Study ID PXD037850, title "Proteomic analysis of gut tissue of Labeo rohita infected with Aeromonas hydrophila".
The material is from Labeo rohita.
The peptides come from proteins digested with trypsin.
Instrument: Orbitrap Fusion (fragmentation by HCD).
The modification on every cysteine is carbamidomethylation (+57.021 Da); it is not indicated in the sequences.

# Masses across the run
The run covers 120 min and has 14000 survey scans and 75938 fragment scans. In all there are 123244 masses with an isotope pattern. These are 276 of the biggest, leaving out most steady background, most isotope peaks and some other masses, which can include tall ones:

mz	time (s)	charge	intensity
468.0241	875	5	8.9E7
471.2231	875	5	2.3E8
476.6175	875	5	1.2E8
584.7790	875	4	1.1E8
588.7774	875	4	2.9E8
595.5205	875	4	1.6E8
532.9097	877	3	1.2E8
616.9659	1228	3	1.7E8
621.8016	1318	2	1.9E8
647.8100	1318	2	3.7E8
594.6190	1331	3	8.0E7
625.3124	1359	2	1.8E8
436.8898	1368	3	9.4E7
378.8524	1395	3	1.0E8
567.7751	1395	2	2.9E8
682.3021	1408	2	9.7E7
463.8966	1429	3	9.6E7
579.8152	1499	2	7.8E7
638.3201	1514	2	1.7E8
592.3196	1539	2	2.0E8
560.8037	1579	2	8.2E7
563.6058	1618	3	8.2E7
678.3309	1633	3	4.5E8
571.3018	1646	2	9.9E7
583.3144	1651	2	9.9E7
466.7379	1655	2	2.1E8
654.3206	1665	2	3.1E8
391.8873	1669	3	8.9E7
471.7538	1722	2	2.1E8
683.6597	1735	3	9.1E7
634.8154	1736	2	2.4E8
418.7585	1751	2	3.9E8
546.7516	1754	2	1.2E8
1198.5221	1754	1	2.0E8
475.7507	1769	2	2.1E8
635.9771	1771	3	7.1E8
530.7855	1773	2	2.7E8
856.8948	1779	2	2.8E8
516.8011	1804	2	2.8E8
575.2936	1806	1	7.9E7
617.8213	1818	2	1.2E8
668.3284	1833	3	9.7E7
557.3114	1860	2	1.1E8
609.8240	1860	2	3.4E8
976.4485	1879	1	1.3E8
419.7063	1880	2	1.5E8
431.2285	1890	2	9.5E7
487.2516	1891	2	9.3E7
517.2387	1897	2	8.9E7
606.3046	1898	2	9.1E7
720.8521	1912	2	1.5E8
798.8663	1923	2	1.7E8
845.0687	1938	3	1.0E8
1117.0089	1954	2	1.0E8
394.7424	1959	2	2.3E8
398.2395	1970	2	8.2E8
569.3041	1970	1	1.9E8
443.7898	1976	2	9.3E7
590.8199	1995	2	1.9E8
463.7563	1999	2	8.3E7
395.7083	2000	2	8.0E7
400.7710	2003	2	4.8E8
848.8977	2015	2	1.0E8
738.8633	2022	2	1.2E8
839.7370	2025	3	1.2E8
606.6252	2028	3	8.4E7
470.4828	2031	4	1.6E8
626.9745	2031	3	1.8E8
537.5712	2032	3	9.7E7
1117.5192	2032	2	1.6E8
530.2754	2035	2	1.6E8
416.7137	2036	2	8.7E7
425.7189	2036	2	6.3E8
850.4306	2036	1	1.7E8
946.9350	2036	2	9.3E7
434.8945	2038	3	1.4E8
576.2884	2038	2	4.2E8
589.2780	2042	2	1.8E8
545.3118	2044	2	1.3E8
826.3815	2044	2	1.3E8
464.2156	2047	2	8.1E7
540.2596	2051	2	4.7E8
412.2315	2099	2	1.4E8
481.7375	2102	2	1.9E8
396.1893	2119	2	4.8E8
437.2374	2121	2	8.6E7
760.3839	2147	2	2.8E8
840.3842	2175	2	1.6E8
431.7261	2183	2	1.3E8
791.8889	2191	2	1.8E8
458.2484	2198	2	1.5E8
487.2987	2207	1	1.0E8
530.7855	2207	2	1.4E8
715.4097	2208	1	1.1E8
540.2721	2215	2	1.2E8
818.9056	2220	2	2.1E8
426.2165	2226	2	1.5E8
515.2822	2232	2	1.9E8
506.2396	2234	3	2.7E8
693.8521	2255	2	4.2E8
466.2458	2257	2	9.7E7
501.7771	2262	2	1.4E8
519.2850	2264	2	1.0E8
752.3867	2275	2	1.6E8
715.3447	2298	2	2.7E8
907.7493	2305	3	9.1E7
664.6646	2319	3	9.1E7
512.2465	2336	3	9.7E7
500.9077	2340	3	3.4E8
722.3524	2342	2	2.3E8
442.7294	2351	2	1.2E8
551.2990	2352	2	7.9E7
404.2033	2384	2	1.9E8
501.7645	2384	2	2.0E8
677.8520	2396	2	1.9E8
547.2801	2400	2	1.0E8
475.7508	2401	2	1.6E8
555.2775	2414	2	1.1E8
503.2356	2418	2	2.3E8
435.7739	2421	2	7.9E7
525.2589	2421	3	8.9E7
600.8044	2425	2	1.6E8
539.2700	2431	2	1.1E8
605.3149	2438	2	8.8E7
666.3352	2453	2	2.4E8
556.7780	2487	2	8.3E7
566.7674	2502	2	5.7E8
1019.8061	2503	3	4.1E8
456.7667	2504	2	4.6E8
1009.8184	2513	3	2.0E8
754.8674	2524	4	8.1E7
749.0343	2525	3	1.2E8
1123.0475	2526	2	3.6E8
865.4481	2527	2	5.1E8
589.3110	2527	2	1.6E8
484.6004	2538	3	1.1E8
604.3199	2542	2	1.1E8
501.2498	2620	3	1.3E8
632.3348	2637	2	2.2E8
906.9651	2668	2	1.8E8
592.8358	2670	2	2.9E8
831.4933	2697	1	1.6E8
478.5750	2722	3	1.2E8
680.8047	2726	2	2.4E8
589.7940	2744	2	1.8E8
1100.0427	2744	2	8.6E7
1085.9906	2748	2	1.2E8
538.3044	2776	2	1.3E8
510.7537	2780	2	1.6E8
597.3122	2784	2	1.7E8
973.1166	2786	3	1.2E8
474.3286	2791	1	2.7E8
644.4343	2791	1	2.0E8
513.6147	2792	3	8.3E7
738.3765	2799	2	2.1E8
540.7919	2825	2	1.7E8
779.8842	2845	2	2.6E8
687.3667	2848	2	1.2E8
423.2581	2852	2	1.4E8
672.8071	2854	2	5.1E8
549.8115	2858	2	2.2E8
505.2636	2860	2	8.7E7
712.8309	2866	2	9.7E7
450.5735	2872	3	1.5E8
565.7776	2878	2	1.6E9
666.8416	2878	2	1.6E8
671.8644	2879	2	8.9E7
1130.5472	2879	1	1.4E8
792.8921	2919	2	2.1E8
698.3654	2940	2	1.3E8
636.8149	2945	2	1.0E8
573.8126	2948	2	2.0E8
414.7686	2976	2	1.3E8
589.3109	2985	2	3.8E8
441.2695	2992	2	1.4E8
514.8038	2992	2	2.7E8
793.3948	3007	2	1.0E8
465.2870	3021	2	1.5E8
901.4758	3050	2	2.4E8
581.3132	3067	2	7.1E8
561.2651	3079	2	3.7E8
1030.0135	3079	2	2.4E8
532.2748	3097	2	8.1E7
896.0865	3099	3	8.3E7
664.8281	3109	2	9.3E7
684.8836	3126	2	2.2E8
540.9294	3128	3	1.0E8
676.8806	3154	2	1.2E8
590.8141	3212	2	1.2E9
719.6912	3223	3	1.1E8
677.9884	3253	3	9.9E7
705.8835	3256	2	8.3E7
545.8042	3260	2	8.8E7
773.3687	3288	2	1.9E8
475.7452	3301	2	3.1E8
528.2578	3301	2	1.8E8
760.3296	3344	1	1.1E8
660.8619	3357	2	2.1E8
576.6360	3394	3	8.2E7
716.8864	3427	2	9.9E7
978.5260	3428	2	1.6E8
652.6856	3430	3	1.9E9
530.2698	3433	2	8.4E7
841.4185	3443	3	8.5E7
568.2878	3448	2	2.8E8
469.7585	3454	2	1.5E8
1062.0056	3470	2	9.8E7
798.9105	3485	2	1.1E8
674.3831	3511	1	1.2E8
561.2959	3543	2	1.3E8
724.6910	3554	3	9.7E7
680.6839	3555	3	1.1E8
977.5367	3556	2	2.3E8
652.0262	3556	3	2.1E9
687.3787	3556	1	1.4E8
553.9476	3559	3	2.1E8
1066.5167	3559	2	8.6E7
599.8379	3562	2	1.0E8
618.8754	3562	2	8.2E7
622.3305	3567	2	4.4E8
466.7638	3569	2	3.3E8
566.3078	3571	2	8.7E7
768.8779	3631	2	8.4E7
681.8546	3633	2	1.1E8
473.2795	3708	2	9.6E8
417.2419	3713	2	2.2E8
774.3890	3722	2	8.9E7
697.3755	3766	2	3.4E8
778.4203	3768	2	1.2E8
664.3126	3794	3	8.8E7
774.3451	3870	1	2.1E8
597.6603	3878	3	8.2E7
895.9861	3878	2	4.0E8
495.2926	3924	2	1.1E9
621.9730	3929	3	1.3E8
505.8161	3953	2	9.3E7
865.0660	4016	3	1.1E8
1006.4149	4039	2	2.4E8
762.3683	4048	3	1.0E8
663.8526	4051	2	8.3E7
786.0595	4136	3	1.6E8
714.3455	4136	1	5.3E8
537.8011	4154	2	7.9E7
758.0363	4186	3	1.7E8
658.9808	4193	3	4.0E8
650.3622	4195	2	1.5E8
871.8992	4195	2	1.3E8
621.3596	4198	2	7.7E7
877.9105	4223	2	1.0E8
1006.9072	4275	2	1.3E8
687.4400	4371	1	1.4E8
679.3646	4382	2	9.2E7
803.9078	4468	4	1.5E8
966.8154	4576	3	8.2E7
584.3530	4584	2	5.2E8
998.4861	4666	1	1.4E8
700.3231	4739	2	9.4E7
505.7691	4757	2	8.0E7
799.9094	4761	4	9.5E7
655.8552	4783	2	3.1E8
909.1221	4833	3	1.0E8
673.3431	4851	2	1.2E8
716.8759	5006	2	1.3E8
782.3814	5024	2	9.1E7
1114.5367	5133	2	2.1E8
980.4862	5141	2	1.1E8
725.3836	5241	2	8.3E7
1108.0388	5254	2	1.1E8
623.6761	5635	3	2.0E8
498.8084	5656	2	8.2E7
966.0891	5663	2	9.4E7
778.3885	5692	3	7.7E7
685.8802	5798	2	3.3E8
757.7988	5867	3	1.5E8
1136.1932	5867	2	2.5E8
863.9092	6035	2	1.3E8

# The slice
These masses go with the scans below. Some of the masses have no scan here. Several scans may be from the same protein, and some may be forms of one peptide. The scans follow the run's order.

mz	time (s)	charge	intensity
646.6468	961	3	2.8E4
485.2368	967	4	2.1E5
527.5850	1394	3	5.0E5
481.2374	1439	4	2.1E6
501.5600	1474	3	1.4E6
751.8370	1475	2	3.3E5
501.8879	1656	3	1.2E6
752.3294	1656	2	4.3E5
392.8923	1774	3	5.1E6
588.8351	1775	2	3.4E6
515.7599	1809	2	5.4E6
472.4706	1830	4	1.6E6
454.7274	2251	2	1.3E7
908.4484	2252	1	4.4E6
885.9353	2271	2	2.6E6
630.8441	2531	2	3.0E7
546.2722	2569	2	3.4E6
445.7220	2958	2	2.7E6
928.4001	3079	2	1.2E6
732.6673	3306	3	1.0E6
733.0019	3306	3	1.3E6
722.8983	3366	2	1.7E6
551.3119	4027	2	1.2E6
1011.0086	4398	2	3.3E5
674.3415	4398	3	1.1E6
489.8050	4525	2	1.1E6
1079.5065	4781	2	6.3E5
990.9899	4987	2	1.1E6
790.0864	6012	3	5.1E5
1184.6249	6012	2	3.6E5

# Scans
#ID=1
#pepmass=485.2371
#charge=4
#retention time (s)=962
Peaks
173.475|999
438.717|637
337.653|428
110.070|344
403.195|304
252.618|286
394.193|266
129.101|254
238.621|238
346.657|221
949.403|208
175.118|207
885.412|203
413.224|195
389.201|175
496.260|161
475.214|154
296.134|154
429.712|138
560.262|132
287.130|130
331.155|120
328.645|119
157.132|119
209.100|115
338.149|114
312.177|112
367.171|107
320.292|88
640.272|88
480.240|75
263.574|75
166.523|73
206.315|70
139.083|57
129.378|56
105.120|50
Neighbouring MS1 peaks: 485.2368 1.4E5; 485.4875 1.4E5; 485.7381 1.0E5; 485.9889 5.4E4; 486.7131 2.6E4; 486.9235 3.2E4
Sequence: HAASHSTLAIGSGSTM(+15.99)THR
Reliability: firm, 99%
Identified fragments: 110.070: imm H | 175.118: y1 | 209.100: b2 | 252.618: b5^2+ | 287.130: b6-18^2+ | 296.134: b6^2+ | 312.177: y2 | 331.155: y5^2+ | 337.653: b7-18^2+ | 346.657: b7^2+ | 367.171: b4 | 394.193: b8-18^2+ | 403.195: b8^2+ | 413.224: y3 | 429.712: b9-18^2+ | 438.717: b9^2+ | 475.214: y9^2+ | 496.260: y4-64 | 560.262: y4 | 885.412: y9-64 | 949.403: y9

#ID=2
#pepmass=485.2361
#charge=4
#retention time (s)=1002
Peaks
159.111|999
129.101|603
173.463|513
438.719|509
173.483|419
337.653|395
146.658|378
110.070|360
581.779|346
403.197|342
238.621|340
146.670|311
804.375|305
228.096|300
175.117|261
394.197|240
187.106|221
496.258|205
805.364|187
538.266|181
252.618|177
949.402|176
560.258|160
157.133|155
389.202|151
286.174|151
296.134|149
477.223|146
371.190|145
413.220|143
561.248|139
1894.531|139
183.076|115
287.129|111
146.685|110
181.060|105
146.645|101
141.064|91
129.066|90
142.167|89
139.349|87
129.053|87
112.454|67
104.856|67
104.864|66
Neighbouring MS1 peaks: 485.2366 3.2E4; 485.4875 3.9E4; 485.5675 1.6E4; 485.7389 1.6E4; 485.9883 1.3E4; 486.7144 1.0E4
Same precursor as scan 1. Shared peaks include that scan's b5^2+, b6^2+, b8^2+, b9^2+, y1, y3, y4 and y9.
Sequence: HAASHSTLAIGSGSTM(+15.99)THR
Reliability: firm, 99%
Identified fragments: 110.070: imm H | 175.117: y1 | 252.618: b5^2+ | 286.174: int TLA | 287.129: b6-18^2+ | 296.134: b6^2+ | 337.653: b7-18^2+ | 394.197: b8-18^2+ | 403.197: b8^2+ | 413.220: y3 | 438.719: b9^2+ | 496.258: y4-64 | 560.258: y4 | 805.364: y7 | 949.402: y9

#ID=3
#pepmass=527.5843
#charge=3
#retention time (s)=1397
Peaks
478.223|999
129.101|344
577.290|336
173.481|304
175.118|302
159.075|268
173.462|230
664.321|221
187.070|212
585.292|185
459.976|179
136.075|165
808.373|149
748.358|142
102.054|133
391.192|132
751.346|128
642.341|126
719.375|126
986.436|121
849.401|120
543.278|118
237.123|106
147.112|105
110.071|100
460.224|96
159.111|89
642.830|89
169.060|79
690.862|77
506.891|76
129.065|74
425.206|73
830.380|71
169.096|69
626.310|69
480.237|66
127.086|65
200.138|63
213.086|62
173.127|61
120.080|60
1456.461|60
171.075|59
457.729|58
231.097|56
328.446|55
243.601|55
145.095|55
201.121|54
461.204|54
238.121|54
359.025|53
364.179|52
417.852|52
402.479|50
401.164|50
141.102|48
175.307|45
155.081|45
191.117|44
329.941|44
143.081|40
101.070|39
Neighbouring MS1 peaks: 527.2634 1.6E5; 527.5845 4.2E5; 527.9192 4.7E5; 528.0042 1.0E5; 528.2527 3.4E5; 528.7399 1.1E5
Sequence: AKDEVTEGSSVSTDR
Reliability: firm, 99%
Identified fragments: 102.054: imm E | 175.118: y1 | 200.138: b2 | 391.192: y3 | 461.204: y13^3+ | 478.223: y4 | 543.278: b5 | 577.290: y5 | 626.310: b6-18 | 664.321: y6 | 751.346: y7 | 808.373: y8 | 830.380: b8 | 986.436: b10-18

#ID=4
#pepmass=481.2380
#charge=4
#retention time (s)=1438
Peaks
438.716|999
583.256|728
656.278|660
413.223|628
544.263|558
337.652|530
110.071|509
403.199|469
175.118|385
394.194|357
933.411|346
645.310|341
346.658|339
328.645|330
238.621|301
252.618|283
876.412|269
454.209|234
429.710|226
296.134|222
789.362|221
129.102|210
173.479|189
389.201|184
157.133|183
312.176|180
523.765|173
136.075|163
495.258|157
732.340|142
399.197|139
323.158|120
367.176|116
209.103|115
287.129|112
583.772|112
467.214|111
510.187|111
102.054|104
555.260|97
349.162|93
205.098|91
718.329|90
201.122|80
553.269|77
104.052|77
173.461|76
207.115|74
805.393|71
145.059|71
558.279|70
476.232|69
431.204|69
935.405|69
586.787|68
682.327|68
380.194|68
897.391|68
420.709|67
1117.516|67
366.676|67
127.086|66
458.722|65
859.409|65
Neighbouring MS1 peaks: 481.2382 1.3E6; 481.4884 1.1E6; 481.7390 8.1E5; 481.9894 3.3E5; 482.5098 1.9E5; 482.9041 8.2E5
Relative to scan 2, this peptide measures about 15.99 Da lighter. Shared peaks include scan 2's b5^2+, b6^2+, b8^2+, b9^2+, y1 and y3. Moved by the same mass: that scan's y4 to 544.263, y7 to 789.362, y9 to 933.411.
Sequence: HAASHSTLAIGSGSTMTHR
Reliability: firm, 99%
Identified fragments: 104.052: imm M | 110.071: imm H | 145.059: int GS | 175.118: y1 | 207.115: y3^2+ | 209.103: b2 | 252.618: b5^2+ | 287.129: b6-18^2+ | 296.134: b6^2+ | 312.176: y2 | 323.158: y5^2+ | 337.652: b7-18^2+ | 346.658: b7^2+ | 349.162: b4-18 | 366.676: y6^2+ | 394.194: b8-18^2+ | 403.199: b8^2+ | 413.223: y3 | 429.710: b9-18^2+ | 438.716: b9^2+ | 467.214: y9^2+ | 495.258: b10^2+ | 523.765: b11^2+ | 544.263: y4 | 558.279: b12-18^2+ | 586.787: b13-18^2+ | 645.310: y5 | 732.340: y6 | 789.362: y7 | 805.393: b8 | 933.411: y9

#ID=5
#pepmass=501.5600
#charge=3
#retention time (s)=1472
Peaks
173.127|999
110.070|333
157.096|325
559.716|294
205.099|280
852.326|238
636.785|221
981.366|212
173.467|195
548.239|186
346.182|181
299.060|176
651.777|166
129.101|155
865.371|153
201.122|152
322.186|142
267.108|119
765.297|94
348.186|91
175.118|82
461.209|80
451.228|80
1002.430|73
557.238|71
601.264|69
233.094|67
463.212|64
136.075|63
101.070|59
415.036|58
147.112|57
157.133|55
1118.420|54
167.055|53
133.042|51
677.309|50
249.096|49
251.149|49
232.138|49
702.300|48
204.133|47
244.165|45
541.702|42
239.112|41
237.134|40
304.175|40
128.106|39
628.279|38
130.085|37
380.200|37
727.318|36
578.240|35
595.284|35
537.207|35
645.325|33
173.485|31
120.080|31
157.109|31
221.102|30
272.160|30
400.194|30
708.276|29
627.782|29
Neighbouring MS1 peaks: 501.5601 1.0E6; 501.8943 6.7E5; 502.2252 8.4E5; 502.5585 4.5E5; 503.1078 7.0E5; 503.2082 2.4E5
Sequence: SLAIHESGCSDNGR
Reliability: firm, 99%
Identified fragments: 110.070: imm H | 133.042: imm C(cam) | 157.109: y1-18 | 173.127: a2 | 175.118: y1 | 201.122: b2 | 232.138: y2 | 239.112: int HE-28 | 244.165: a3 | 249.096: int HE-18 | 251.149: int IH | 267.108: int HE | 272.160: b3 | 322.186: int AIH | 346.182: y3 | 451.228: int AIHE | 461.209: y4 | 548.239: y5 | 559.716: y10^2+ | 651.777: y12^2+ | 708.276: y6 | 765.297: y7 | 852.326: y8 | 981.366: y9 | 1118.420: y10
Another precursor seems to contribute: TMAAQHGMVDDGSGK (3+, m/z 502.22): 147.112: y1 | 204.133: y2 | 233.094: b2 | 348.186: y4 | 463.212: y5 | 578.240: y6 | 677.309: y7 | 865.371: y9 | 1002.430: y10

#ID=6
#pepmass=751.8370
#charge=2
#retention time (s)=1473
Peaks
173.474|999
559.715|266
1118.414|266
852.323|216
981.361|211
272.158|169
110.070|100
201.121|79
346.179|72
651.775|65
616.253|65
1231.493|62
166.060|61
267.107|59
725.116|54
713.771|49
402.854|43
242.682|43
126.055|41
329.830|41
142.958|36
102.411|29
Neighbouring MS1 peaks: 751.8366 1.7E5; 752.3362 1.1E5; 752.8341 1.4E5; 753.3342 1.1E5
Same neutral mass as scan 5, at another charge and at about the same time. Recurring here: scan 5's b2, b3, y3, y8, y9, y10, y10^2+ and y12^2+.
Sequence: SLAIHESGCSDNGR
Reliability: good, 90%
Identified fragments: 110.070: imm H | 201.121: b2 | 267.107: int HE | 272.158: b3 | 346.179: y3 | 559.715: y10^2+ | 616.253: y11^2+ | 651.775: y12^2+ | 852.323: y8 | 981.361: y9 | 1118.414: y10 | 1231.493: y11

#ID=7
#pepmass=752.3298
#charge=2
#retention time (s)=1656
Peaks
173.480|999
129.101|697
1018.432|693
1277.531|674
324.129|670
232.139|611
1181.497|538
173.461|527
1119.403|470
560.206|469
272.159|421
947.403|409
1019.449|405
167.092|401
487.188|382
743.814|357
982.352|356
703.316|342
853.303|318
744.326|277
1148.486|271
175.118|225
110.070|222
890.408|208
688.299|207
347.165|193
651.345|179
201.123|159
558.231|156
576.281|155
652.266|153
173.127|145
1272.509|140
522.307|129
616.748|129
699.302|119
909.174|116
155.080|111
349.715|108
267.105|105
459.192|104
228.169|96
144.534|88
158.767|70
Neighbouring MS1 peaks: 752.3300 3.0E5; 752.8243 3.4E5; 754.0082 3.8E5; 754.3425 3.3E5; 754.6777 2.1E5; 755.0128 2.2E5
Compared with scan 6, this peptide measures about 0.99 Da heavier. The peaks in common include scan 6's b2 and b3. Shifted by that mass, divided by the ion's charge: scan 6's y3 to 347.165, y8 to 853.303, y9 to 982.352, y10 to 1119.403, y10^2+ to 560.206.
Sequence: SLAIHESGCSDN(+0.98)GR
Reliability: firm, 99%
Identified fragments: 110.070: imm H | 173.127: a2 | 175.118: y1 | 201.123: b2 | 232.139: y2 | 272.159: b3 | 347.165: y3 | 560.206: y10^2+ | 616.748: y11^2+ | 651.345: b6 | 652.266: y12^2+ | 743.814: p-17^2+ | 853.303: y8 | 982.352: y9 | 1119.403: y10 | 1272.509: b12

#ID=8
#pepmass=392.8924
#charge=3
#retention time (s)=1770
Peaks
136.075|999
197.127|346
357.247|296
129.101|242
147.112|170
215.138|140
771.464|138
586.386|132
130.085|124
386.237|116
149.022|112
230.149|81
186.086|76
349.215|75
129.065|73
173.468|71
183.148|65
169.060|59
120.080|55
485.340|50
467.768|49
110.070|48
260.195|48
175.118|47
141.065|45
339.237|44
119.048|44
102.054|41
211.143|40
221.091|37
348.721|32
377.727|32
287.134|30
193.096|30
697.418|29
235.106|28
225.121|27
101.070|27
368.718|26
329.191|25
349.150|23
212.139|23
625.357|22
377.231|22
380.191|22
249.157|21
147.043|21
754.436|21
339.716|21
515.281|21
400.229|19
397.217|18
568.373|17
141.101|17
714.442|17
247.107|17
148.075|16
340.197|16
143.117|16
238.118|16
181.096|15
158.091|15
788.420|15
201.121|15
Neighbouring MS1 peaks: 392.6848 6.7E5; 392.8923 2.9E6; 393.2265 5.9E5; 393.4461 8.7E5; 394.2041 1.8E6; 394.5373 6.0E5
Sequence: ELYGQTKPLK
Reliability: firm, 99%
Identified fragments: 101.070: imm Q | 102.054: a1 | 129.101: y1-18 | 130.085: y1-17 | 136.075: imm Y | 147.112: y1 | 158.091: int GQ-28 | 183.148: int PL-28 | 186.086: int GQ | 193.096: int YG-28 | 211.143: int PL | 212.139: int TK-18 | 215.138: a2 | 221.091: int YG | 225.121: b2-18 | 230.149: int TK | 260.195: y2 | 287.134: int GQT | 339.237: y3-18 | 348.721: y6-18^2+ | 349.150: int YGQ | 349.215: y6-17^2+ | 357.247: y3 | 377.231: y7-18^2+ | 377.727: y7-17^2+ | 386.237: y7^2+ | 467.768: y8^2+ | 485.340: y4 | 568.373: y5-18 | 586.386: y5 | 697.418: y6-17 | 714.442: y6 | 754.436: y7-17 | 771.464: y7

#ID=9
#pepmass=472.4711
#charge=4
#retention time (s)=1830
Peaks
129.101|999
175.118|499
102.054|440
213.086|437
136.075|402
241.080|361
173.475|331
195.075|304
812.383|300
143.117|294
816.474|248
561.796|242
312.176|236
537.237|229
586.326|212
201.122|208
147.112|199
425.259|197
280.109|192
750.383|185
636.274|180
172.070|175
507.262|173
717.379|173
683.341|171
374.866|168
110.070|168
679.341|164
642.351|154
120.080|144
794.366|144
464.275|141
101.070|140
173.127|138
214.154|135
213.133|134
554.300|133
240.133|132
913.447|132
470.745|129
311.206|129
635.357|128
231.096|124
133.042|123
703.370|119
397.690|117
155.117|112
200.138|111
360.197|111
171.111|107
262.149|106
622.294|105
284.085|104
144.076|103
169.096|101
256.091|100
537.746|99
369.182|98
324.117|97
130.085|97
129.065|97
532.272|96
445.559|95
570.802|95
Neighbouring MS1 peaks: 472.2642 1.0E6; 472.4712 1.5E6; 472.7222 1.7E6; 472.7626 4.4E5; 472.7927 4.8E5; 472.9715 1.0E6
Sequence: SKPAAEETCYDKFNAR
Reliability: good, 90%
Identified fragments: 102.054: imm E | 120.080: imm F | 133.042: imm C(cam) | 136.075: imm Y | 175.118: y1 | 360.197: y3 | 507.262: y4 | 537.237: y8^2+ | 635.357: y5 | 750.383: y6 | 913.447: y7

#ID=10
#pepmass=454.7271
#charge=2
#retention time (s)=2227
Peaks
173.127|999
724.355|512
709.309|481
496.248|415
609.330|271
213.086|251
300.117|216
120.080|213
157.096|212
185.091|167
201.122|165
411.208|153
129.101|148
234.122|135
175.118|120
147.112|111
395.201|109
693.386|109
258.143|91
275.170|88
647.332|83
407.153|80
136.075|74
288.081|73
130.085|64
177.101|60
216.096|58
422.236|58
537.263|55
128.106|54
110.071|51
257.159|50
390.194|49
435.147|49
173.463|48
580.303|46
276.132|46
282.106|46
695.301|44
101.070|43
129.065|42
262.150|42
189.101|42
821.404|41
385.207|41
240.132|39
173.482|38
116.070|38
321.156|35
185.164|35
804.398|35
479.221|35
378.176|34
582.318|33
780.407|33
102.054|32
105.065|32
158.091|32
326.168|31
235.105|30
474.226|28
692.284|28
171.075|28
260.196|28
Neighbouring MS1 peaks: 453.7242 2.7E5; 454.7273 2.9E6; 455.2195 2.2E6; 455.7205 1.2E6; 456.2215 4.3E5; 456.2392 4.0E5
Sequence: SPDITGYR
Reliability: firm, 99%
Identified fragments: 136.075: imm Y | 157.096: a2 | 158.091: y1-17 | 175.118: y1 | 185.091: b2 | 282.106: b3-18 | 300.117: b3 | 321.156: y2-17 | 326.168: int PDI | 378.176: y3-17 | 395.201: y3 | 411.208: y7^2+ | 479.221: y4-17 | 496.248: y4 | 609.330: y5 | 724.355: y6 | 821.404: y7
Another precursor seems to contribute: SIGDDFQK (2+, m/z 455.22): 147.112: y1 | 201.122: b2 | 258.143: b3 | 275.170: y2 | 422.236: y3 | 537.263: y4 | 709.309: y6

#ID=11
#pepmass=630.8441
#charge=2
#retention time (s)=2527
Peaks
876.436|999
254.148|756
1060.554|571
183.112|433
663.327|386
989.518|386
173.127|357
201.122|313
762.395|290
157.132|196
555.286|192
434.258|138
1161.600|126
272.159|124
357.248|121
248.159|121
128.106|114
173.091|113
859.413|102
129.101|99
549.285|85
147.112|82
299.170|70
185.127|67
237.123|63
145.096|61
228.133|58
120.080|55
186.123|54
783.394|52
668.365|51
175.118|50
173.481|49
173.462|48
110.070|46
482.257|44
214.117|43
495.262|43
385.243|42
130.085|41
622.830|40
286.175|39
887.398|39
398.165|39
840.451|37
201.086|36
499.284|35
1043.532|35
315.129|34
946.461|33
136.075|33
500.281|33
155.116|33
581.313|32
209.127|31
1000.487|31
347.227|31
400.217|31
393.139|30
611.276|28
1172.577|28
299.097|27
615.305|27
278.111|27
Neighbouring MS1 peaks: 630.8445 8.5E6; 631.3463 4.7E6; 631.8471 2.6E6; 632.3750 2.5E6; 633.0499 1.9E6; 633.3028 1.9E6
Sequence: VTAINVNDSVTK
Reliability: firm, 99%
Identified fragments: 129.101: y1-18 | 130.085: y1-17 | 145.096: int TA-28 | 147.112: y1 | 157.132: int AI-28 | 173.091: int TA | 173.127: a2 | 183.112: b2-18 | 185.127: int AI | 186.123: int NV-28 | 201.122: b2 | 214.117: int NV | 228.133: int IN | 248.159: y2 | 254.148: b3-18 | 272.159: b3 | 286.175: int TAI | 299.170: int AIN | 347.227: y3 | 357.248: a4 | 385.243: b4 | 400.217: int TAIN | 434.258: y4 | 482.257: b5-17 | 495.262: y9^2+ | 499.284: b5 | 549.285: y5 | 663.327: y6 | 762.395: y7 | 859.413: y8-17 | 876.436: y8 | 989.518: y9 | 1043.532: y10-17 | 1060.554: y10 | 1161.600: y11

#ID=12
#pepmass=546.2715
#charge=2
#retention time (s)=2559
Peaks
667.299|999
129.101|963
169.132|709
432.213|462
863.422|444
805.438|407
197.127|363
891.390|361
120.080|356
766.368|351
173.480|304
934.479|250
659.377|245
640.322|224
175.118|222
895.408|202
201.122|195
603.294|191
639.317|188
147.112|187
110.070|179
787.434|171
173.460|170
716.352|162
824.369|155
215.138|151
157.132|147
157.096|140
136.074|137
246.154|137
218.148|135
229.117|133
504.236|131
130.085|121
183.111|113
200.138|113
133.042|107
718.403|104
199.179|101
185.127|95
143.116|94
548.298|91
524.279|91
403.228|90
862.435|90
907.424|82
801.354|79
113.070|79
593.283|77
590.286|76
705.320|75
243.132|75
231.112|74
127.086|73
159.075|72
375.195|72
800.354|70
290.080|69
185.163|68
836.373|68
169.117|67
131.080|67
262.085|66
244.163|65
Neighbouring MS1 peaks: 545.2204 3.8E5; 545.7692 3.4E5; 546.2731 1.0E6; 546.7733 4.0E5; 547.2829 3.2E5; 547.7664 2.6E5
Sequence: LDPVYEEAR
Reliability: firm, 99%
Identified fragments: 136.074: imm Y | 175.118: y1 | 201.122: a2 | 229.117: b2 | 246.154: y2 | 375.195: y3 | 432.213: y7^2+ | 504.236: y4 | 667.299: y5 | 766.368: y6 | 863.422: y7

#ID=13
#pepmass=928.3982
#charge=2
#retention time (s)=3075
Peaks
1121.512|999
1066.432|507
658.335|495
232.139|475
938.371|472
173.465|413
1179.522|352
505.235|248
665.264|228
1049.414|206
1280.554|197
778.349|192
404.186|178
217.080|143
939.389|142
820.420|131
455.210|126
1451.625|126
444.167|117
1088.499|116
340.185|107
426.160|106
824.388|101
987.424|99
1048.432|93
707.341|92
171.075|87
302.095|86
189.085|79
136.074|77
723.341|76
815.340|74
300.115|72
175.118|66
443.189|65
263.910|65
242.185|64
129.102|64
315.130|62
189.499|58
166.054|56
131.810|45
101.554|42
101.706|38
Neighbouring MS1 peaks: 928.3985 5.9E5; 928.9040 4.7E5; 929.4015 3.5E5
Sequence: TDTSGNTLQCLCTGN(+0.98)GR
Reliability: firm, 99%
Identified fragments: 175.118: y1 | 189.085: a2 | 217.080: b2 | 232.139: y2 | 300.115: b3-18 | 404.186: y4 | 444.167: b5-18 | 505.235: y5 | 665.264: y6 | 778.349: y7 | 938.371: y8 | 1048.432: y9-18 | 1049.414: y9-17 | 1066.432: y9 | 1179.522: y10 | 1280.554: y11 | 1451.625: y13

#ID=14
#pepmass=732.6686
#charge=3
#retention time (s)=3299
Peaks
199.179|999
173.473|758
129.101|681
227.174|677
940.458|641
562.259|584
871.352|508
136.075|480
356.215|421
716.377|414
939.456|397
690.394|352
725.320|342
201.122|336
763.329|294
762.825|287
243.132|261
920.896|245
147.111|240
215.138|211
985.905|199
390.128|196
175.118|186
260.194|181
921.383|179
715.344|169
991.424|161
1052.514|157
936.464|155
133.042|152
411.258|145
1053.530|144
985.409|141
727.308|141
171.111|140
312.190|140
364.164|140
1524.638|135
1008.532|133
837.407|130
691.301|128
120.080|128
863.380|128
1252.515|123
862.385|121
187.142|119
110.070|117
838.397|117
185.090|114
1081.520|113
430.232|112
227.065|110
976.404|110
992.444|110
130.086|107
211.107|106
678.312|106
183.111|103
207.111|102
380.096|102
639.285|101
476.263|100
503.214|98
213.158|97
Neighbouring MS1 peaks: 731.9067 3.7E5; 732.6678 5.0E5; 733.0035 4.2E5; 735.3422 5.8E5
Sequence: ILEVGCGSGANFEHYPTGCK
Reliability: firm, 99%
Identified fragments: 110.070: imm H | 120.080: imm F | 129.101: y1-18 | 130.086: y1-17 | 133.042: imm C(cam) | 136.075: imm Y | 147.111: y1 | 199.179: a2 | 227.174: b2 | 356.215: b3 | 364.164: y3 | 562.259: y5 | 725.320: y6 | 762.825: y14^2+ | 763.329: y14^2+ 13C | 862.385: y7 | 863.380: y7 13C | 871.352: y16^2+ | 920.896: y17^2+ | 976.404: y18-18^2+ | 985.409: y18^2+ | 985.905: y18^2+ 13C | 991.424: y8 | 1252.515: y10 | 1524.638: y14

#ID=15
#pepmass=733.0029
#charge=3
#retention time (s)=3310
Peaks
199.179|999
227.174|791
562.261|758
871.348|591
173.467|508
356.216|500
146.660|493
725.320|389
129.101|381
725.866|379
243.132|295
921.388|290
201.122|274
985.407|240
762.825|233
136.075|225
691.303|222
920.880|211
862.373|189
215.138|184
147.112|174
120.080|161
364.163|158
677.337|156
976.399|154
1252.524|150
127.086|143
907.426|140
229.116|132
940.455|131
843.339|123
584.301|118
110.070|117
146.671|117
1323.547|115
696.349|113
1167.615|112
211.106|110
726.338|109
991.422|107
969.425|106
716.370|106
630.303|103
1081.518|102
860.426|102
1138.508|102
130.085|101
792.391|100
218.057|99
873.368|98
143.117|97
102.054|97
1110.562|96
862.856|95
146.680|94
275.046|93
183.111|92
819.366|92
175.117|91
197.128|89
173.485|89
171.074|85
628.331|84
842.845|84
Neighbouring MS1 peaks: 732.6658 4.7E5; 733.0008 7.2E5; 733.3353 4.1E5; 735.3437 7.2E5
Sequence: ILEVGCGSGANFEHYPTGCK picked at isotope +1
Reliability: firm, 99%
Identified fragments: 102.054: imm E | 110.070: imm H | 120.080: imm F | 129.101: y1-18 | 130.085: y1-17 | 136.075: imm Y | 147.112: y1 | 199.179: a2 | 201.122: int EV-28 | 211.106: int EV-18 | 215.138: int LE-28 | 218.057: int GC | 227.174: b2 | 229.116: int EV | 243.132: int LE | 356.216: b3 | 364.163: y3 | 562.261: y5 | 725.320: y6 | 762.825: y14^2+ | 842.845: y15^2+ | 862.373: y7 | 871.348: y16^2+ | 920.880: y17^2+ | 921.388: y17^2+ 13C | 976.399: y18-18^2+ | 985.407: y18^2+ | 991.422: y8 | 1138.508: y9 | 1252.524: y10 | 1323.547: y11

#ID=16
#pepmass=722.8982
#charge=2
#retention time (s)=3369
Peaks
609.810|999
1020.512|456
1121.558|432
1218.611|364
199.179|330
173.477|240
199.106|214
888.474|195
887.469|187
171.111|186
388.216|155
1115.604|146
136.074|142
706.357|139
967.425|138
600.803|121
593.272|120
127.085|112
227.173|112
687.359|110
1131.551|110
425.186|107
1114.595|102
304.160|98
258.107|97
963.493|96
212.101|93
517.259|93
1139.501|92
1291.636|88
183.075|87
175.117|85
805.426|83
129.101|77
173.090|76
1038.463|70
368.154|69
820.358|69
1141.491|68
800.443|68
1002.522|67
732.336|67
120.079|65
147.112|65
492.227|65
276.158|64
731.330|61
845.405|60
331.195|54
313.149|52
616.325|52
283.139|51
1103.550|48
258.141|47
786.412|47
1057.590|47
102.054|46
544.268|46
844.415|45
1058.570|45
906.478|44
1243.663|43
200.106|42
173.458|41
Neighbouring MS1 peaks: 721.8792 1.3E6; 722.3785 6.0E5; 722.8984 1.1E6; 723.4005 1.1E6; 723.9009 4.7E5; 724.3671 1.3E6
Sequence: LLPTGGTVLTSEEK
Reliability: firm, 99%
Identified fragments: 102.054: imm E | 129.101: y1-18 | 147.112: y1 | 171.111: int PT-28 | 199.106: int PT | 199.179: a2 | 227.173: b2 | 258.141: y2-18 | 313.149: int PTGG | 492.227: y4 | 593.272: y5 | 600.803: y12-18^2+ | 609.810: y12^2+ | 706.357: y6 | 805.426: y7 | 906.478: y8 | 963.493: y9 | 1020.512: y10 | 1103.550: y11-18 | 1121.558: y11 | 1218.611: y12
Another precursor seems to contribute: EAGAGGLSIAVEGPSK (2+, m/z 721.88): 258.107: b3 | 331.195: y3 | 388.216: y4 | 517.259: y5 | 616.325: y6 | 687.359: y7 | 800.443: y8 | 1114.595: y12

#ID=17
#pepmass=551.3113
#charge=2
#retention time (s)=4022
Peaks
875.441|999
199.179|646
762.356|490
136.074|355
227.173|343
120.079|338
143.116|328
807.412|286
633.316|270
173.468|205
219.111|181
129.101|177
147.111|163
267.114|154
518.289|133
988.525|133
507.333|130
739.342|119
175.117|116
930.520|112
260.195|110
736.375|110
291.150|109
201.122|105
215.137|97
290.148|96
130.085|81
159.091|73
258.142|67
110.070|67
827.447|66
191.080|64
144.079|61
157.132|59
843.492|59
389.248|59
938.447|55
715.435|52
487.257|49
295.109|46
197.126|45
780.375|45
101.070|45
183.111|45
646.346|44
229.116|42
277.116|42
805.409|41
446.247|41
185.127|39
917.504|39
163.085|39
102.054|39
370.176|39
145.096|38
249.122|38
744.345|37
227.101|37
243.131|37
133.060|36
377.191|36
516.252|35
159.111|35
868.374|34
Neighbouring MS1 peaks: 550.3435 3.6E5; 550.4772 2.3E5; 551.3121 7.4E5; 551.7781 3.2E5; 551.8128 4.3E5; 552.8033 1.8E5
Sequence: LLLEDELTR
Reliability: firm, 99%
Identified fragments: 102.054: imm E | 175.117: y1 | 199.179: a2 | 227.173: b2 | 389.248: y3 | 518.289: y4 | 633.316: y5 | 744.345: y6-18 | 762.356: y6 | 875.441: y7 | 988.525: y8

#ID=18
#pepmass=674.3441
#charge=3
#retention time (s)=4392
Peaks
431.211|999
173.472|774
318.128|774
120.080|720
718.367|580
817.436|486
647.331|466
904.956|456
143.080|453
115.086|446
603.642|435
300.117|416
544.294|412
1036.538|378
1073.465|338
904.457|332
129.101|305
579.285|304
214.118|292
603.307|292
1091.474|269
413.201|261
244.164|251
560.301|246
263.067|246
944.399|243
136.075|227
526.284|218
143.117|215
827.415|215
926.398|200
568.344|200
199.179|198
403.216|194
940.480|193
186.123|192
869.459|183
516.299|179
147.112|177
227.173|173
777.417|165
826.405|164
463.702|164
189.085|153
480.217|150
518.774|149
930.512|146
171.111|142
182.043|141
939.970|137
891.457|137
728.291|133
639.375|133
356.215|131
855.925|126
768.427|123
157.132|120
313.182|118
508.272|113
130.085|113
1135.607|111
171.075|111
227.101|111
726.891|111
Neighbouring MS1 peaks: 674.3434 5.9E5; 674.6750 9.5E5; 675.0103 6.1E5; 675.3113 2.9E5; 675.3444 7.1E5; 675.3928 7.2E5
Sequence: NDHLVYDSFIVASGENLK
Reliability: good, 90%
Identified fragments: 120.080: imm F | 129.101: y1-18 | 130.085: y1-17 | 136.075: imm Y | 147.112: y1 | 463.702: b8-18^2+ | 480.217: b4 | 560.301: y5 | 579.285: b5 | 647.331: y6 | 718.367: y7 | 817.436: y8 | 926.398: b8-18 | 930.512: y9 | 944.399: b8 | 1073.465: b9-18 | 1091.474: b9

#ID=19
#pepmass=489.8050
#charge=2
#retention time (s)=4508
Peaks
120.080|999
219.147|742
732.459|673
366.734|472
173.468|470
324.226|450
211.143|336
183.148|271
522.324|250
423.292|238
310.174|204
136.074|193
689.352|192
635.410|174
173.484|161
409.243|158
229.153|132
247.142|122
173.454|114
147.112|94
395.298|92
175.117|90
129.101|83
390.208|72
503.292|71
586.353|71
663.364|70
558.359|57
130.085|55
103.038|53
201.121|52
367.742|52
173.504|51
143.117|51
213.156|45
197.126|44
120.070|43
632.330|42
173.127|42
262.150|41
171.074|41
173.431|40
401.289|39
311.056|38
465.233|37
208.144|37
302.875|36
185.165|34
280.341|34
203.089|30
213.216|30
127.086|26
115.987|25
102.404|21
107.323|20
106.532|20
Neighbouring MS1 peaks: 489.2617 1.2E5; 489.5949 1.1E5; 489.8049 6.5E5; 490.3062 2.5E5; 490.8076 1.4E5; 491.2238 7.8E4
Sequence: VFPLLVYK
Reliability: firm, 99%
Identified fragments: 120.080: imm F | 129.101: y1-18 | 130.085: y1-17 | 136.074: imm Y | 147.112: y1 | 183.148: int PL-28 | 185.165: int LV-28 | 211.143: int PL | 213.156: int LV | 219.147: a2 | 247.142: b2 | 310.174: y2 | 324.226: int PLL | 366.734: y6^2+ | 409.243: y3 | 423.292: int PLLV | 522.324: y4 | 586.353: int PLLVY | 635.410: y5 | 732.459: y6

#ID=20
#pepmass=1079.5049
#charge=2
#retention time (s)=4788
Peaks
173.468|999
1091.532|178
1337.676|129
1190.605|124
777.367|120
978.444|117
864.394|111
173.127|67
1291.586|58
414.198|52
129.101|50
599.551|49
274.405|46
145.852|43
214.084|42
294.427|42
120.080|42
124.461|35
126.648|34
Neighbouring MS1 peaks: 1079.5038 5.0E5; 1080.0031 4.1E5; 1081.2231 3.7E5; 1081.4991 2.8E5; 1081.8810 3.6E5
Sequence: YDPSTQEFVLNSPDFEAAK
Reliability: good, 90%
Identified fragments: 120.080: imm F | 129.101: y1-18 | 414.198: int PSTQ | 777.367: y7 | 864.394: y8 | 978.444: y9 | 1091.532: y10 | 1190.605: y11 | 1337.676: y12

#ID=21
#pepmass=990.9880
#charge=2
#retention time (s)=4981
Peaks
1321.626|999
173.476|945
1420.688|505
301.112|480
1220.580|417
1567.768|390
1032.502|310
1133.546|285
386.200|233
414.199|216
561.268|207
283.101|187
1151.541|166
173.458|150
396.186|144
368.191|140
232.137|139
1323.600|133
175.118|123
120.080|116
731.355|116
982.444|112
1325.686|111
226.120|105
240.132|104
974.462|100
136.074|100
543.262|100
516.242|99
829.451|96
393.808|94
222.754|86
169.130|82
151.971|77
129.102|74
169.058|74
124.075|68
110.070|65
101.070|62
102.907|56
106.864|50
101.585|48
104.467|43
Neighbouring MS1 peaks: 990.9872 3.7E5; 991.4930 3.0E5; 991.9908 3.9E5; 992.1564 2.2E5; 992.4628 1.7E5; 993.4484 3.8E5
Sequence: EGNIFVTSTGCEDIILGR
Reliability: firm, 99%
Identified fragments: 120.080: imm F | 169.058: b2-18 | 175.118: y1 | 232.137: y2 | 283.101: b3-18 | 301.112: b3 | 386.200: a4 | 396.186: b4-18 | 414.199: b4 | 561.268: b5 | 1032.502: y9 | 1133.546: y10 | 1220.580: y11 | 1321.626: y12 | 1420.688: y13 | 1567.768: y14

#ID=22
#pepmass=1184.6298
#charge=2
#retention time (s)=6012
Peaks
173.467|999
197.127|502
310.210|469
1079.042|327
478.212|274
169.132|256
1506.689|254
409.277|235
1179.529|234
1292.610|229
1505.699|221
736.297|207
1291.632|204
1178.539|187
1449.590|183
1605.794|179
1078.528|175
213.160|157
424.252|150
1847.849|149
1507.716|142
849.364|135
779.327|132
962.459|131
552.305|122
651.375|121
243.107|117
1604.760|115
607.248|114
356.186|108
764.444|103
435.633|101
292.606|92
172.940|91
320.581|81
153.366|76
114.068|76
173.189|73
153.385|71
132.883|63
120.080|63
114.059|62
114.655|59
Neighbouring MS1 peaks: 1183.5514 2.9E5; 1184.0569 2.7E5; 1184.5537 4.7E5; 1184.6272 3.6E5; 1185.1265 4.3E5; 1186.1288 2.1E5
Sequence: VLPVINQVDVLTDLLEEGNCK
Reliability: firm, 99%
Identified fragments: 213.160: b2 | 310.210: b3 | 409.277: b4 | 424.252: int PVIN | 478.212: y4 | 607.248: y5 | 651.375: int PVINQV | 736.297: y6 | 849.364: y7 | 962.459: y8 | 1078.528: y19^2+ | 1178.539: y10 | 1291.632: y11 | 1505.699: y13 | 1604.760: y14

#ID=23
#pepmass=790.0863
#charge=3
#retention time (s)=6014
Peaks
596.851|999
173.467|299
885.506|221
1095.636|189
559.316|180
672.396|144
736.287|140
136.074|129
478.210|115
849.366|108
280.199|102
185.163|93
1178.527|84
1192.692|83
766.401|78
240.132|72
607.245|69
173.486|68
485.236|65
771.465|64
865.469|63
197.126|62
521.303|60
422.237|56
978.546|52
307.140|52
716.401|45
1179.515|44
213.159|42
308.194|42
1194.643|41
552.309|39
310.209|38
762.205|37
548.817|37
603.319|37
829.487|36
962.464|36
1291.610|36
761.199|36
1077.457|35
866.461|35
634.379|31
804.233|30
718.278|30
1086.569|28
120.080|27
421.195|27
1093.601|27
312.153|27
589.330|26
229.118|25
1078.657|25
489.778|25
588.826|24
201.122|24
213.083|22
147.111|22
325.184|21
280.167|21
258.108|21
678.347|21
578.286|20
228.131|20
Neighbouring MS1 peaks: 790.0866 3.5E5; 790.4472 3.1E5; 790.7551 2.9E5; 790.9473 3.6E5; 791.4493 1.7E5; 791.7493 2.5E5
Same neutral mass as scan 22, in a different charge state and at about the same time. Recurring here: scan 22's b3, y4, y5, y6, y7, y8, y10 and y11.
Sequence: VLPVINQVDVLTDLLEEGNCK
Reliability: firm, 99%
Identified fragments: 147.111: y1 | 185.163: a2 | 213.159: b2 | 307.140: y2 | 310.209: b3 | 478.210: y4 | 607.245: y5 | 718.278: y6-18 | 736.287: y6 | 849.366: y7 | 962.464: y8 | 978.546: b9 | 1178.527: y10 | 1291.610: y11

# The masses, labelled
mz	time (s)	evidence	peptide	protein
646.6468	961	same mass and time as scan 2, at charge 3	HAASHSTLAIGSGSTM(+15.99)THR	Fibronectin (A0A498NCX8)
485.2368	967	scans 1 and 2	HAASHSTLAIGSGSTM(+15.99)THR	Fibronectin (A0A498NCX8)
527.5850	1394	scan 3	AKDEVTEGSSVSTDR	Protein Niban 1 (A0ABQ8MXC9)
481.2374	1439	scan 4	HAASHSTLAIGSGSTMTHR	Fibronectin (A0A498NCX8)
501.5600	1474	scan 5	SLAIHESGCSDNGR	Fibronectin (A0A498NCX8)
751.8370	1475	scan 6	SLAIHESGCSDNGR	Fibronectin (A0A498NCX8)
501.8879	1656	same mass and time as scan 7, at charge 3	SLAIHESGCSDN(+0.98)GR	Fibronectin (A0A498NCX8)
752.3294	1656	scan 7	SLAIHESGCSDN(+0.98)GR	Fibronectin (A0A498NCX8)
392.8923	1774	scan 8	ELYGQTKPLK	Adenosylhomocysteinase (A0ABQ8MLZ8)
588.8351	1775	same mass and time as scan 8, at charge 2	ELYGQTKPLK	Adenosylhomocysteinase (A0ABQ8MLZ8)
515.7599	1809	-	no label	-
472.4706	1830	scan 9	SKPAAEETCYDKFNAR	Fibronectin (A0A498NCX8)
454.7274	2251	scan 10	SPDITGYR	a variant or close relative of Fibronectin (A0A498NCX8)
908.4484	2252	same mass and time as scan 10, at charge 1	SPDITGYR	a variant or close relative of Fibronectin (A0A498NCX8)
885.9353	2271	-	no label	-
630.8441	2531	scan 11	VTAINVNDSVTK	Adenosylhomocysteinase (A0ABQ8MLZ8)
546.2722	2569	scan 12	LDPVYEEAR	Fibronectin (A0A498NCX8)
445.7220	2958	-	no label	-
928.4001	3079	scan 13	TDTSGNTLQCLCTGN(+0.98)GR	Fibronectin (A0A498NCX8)
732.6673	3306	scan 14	ILEVGCGSGANFEHYPTGCK	Methyltransferase-like protein 7A (A0ABQ8MLJ4)
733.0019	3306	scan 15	ILEVGCGSGANFEHYPTGCK picked at isotope +1	Methyltransferase-like protein 7A (A0ABQ8MLJ4)
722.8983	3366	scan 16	LLPTGGTVLTSEEK	Protein Niban 1 (A0ABQ8MXC9)
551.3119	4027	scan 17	LLLEDELTR	Protein Niban 1 (A0ABQ8MXC9)
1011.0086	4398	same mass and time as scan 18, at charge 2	NDHLVYDSFIVASGENLK	Methyltransferase-like protein 7A (A0ABQ8MLJ4)
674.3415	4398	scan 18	NDHLVYDSFIVASGENLK	Methyltransferase-like protein 7A (A0ABQ8MLJ4)
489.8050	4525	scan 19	VFPLLVYK	Methyltransferase-like protein 7A (A0ABQ8MLJ4)
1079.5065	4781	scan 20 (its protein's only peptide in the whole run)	YDPSTQEFVLNSPDFEAAK	Acyl-coenzyme A oxidase (A0A498NTH1) (rests on one peptide)
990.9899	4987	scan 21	EGNIFVTSTGCEDIILGR	Adenosylhomocysteinase (A0ABQ8MLZ8)
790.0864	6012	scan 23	VLPVINQVDVLTDLLEEGNCK	Fibronectin (A0A498NCX8)
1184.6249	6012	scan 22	VLPVINQVDVLTDLLEEGNCK	Fibronectin (A0A498NCX8)

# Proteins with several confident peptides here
- Scans 1, 2, 4, 5, 6, 7, 9, 10, 12, 13, 22 and 23: 7 peptides of Fibronectin (ROHU_018088, A0A498NCX8) or of its close relatives.
- Scans 3, 16 and 17: 3 peptides of Protein Niban 1 (H4Q32_003984, A0ABQ8MXC9). These scans cover residues 165-178, 413-421 and 745-759 of its 924 residues.
- Scans 8, 11 and 21: 3 peptides of Adenosylhomocysteinase (H4Q32_012465, A0ABQ8MLZ8). These scans cover residues 39-48, 178-189 and 271-288 of its 435 residues.
- Scans 14, 15, 18 and 19: 3 peptides of Methyltransferase-like protein 7A (H4Q32_012273, A0ABQ8MLJ4). These scans cover residues 55-74, 95-112 and 285-292 of its 719 residues.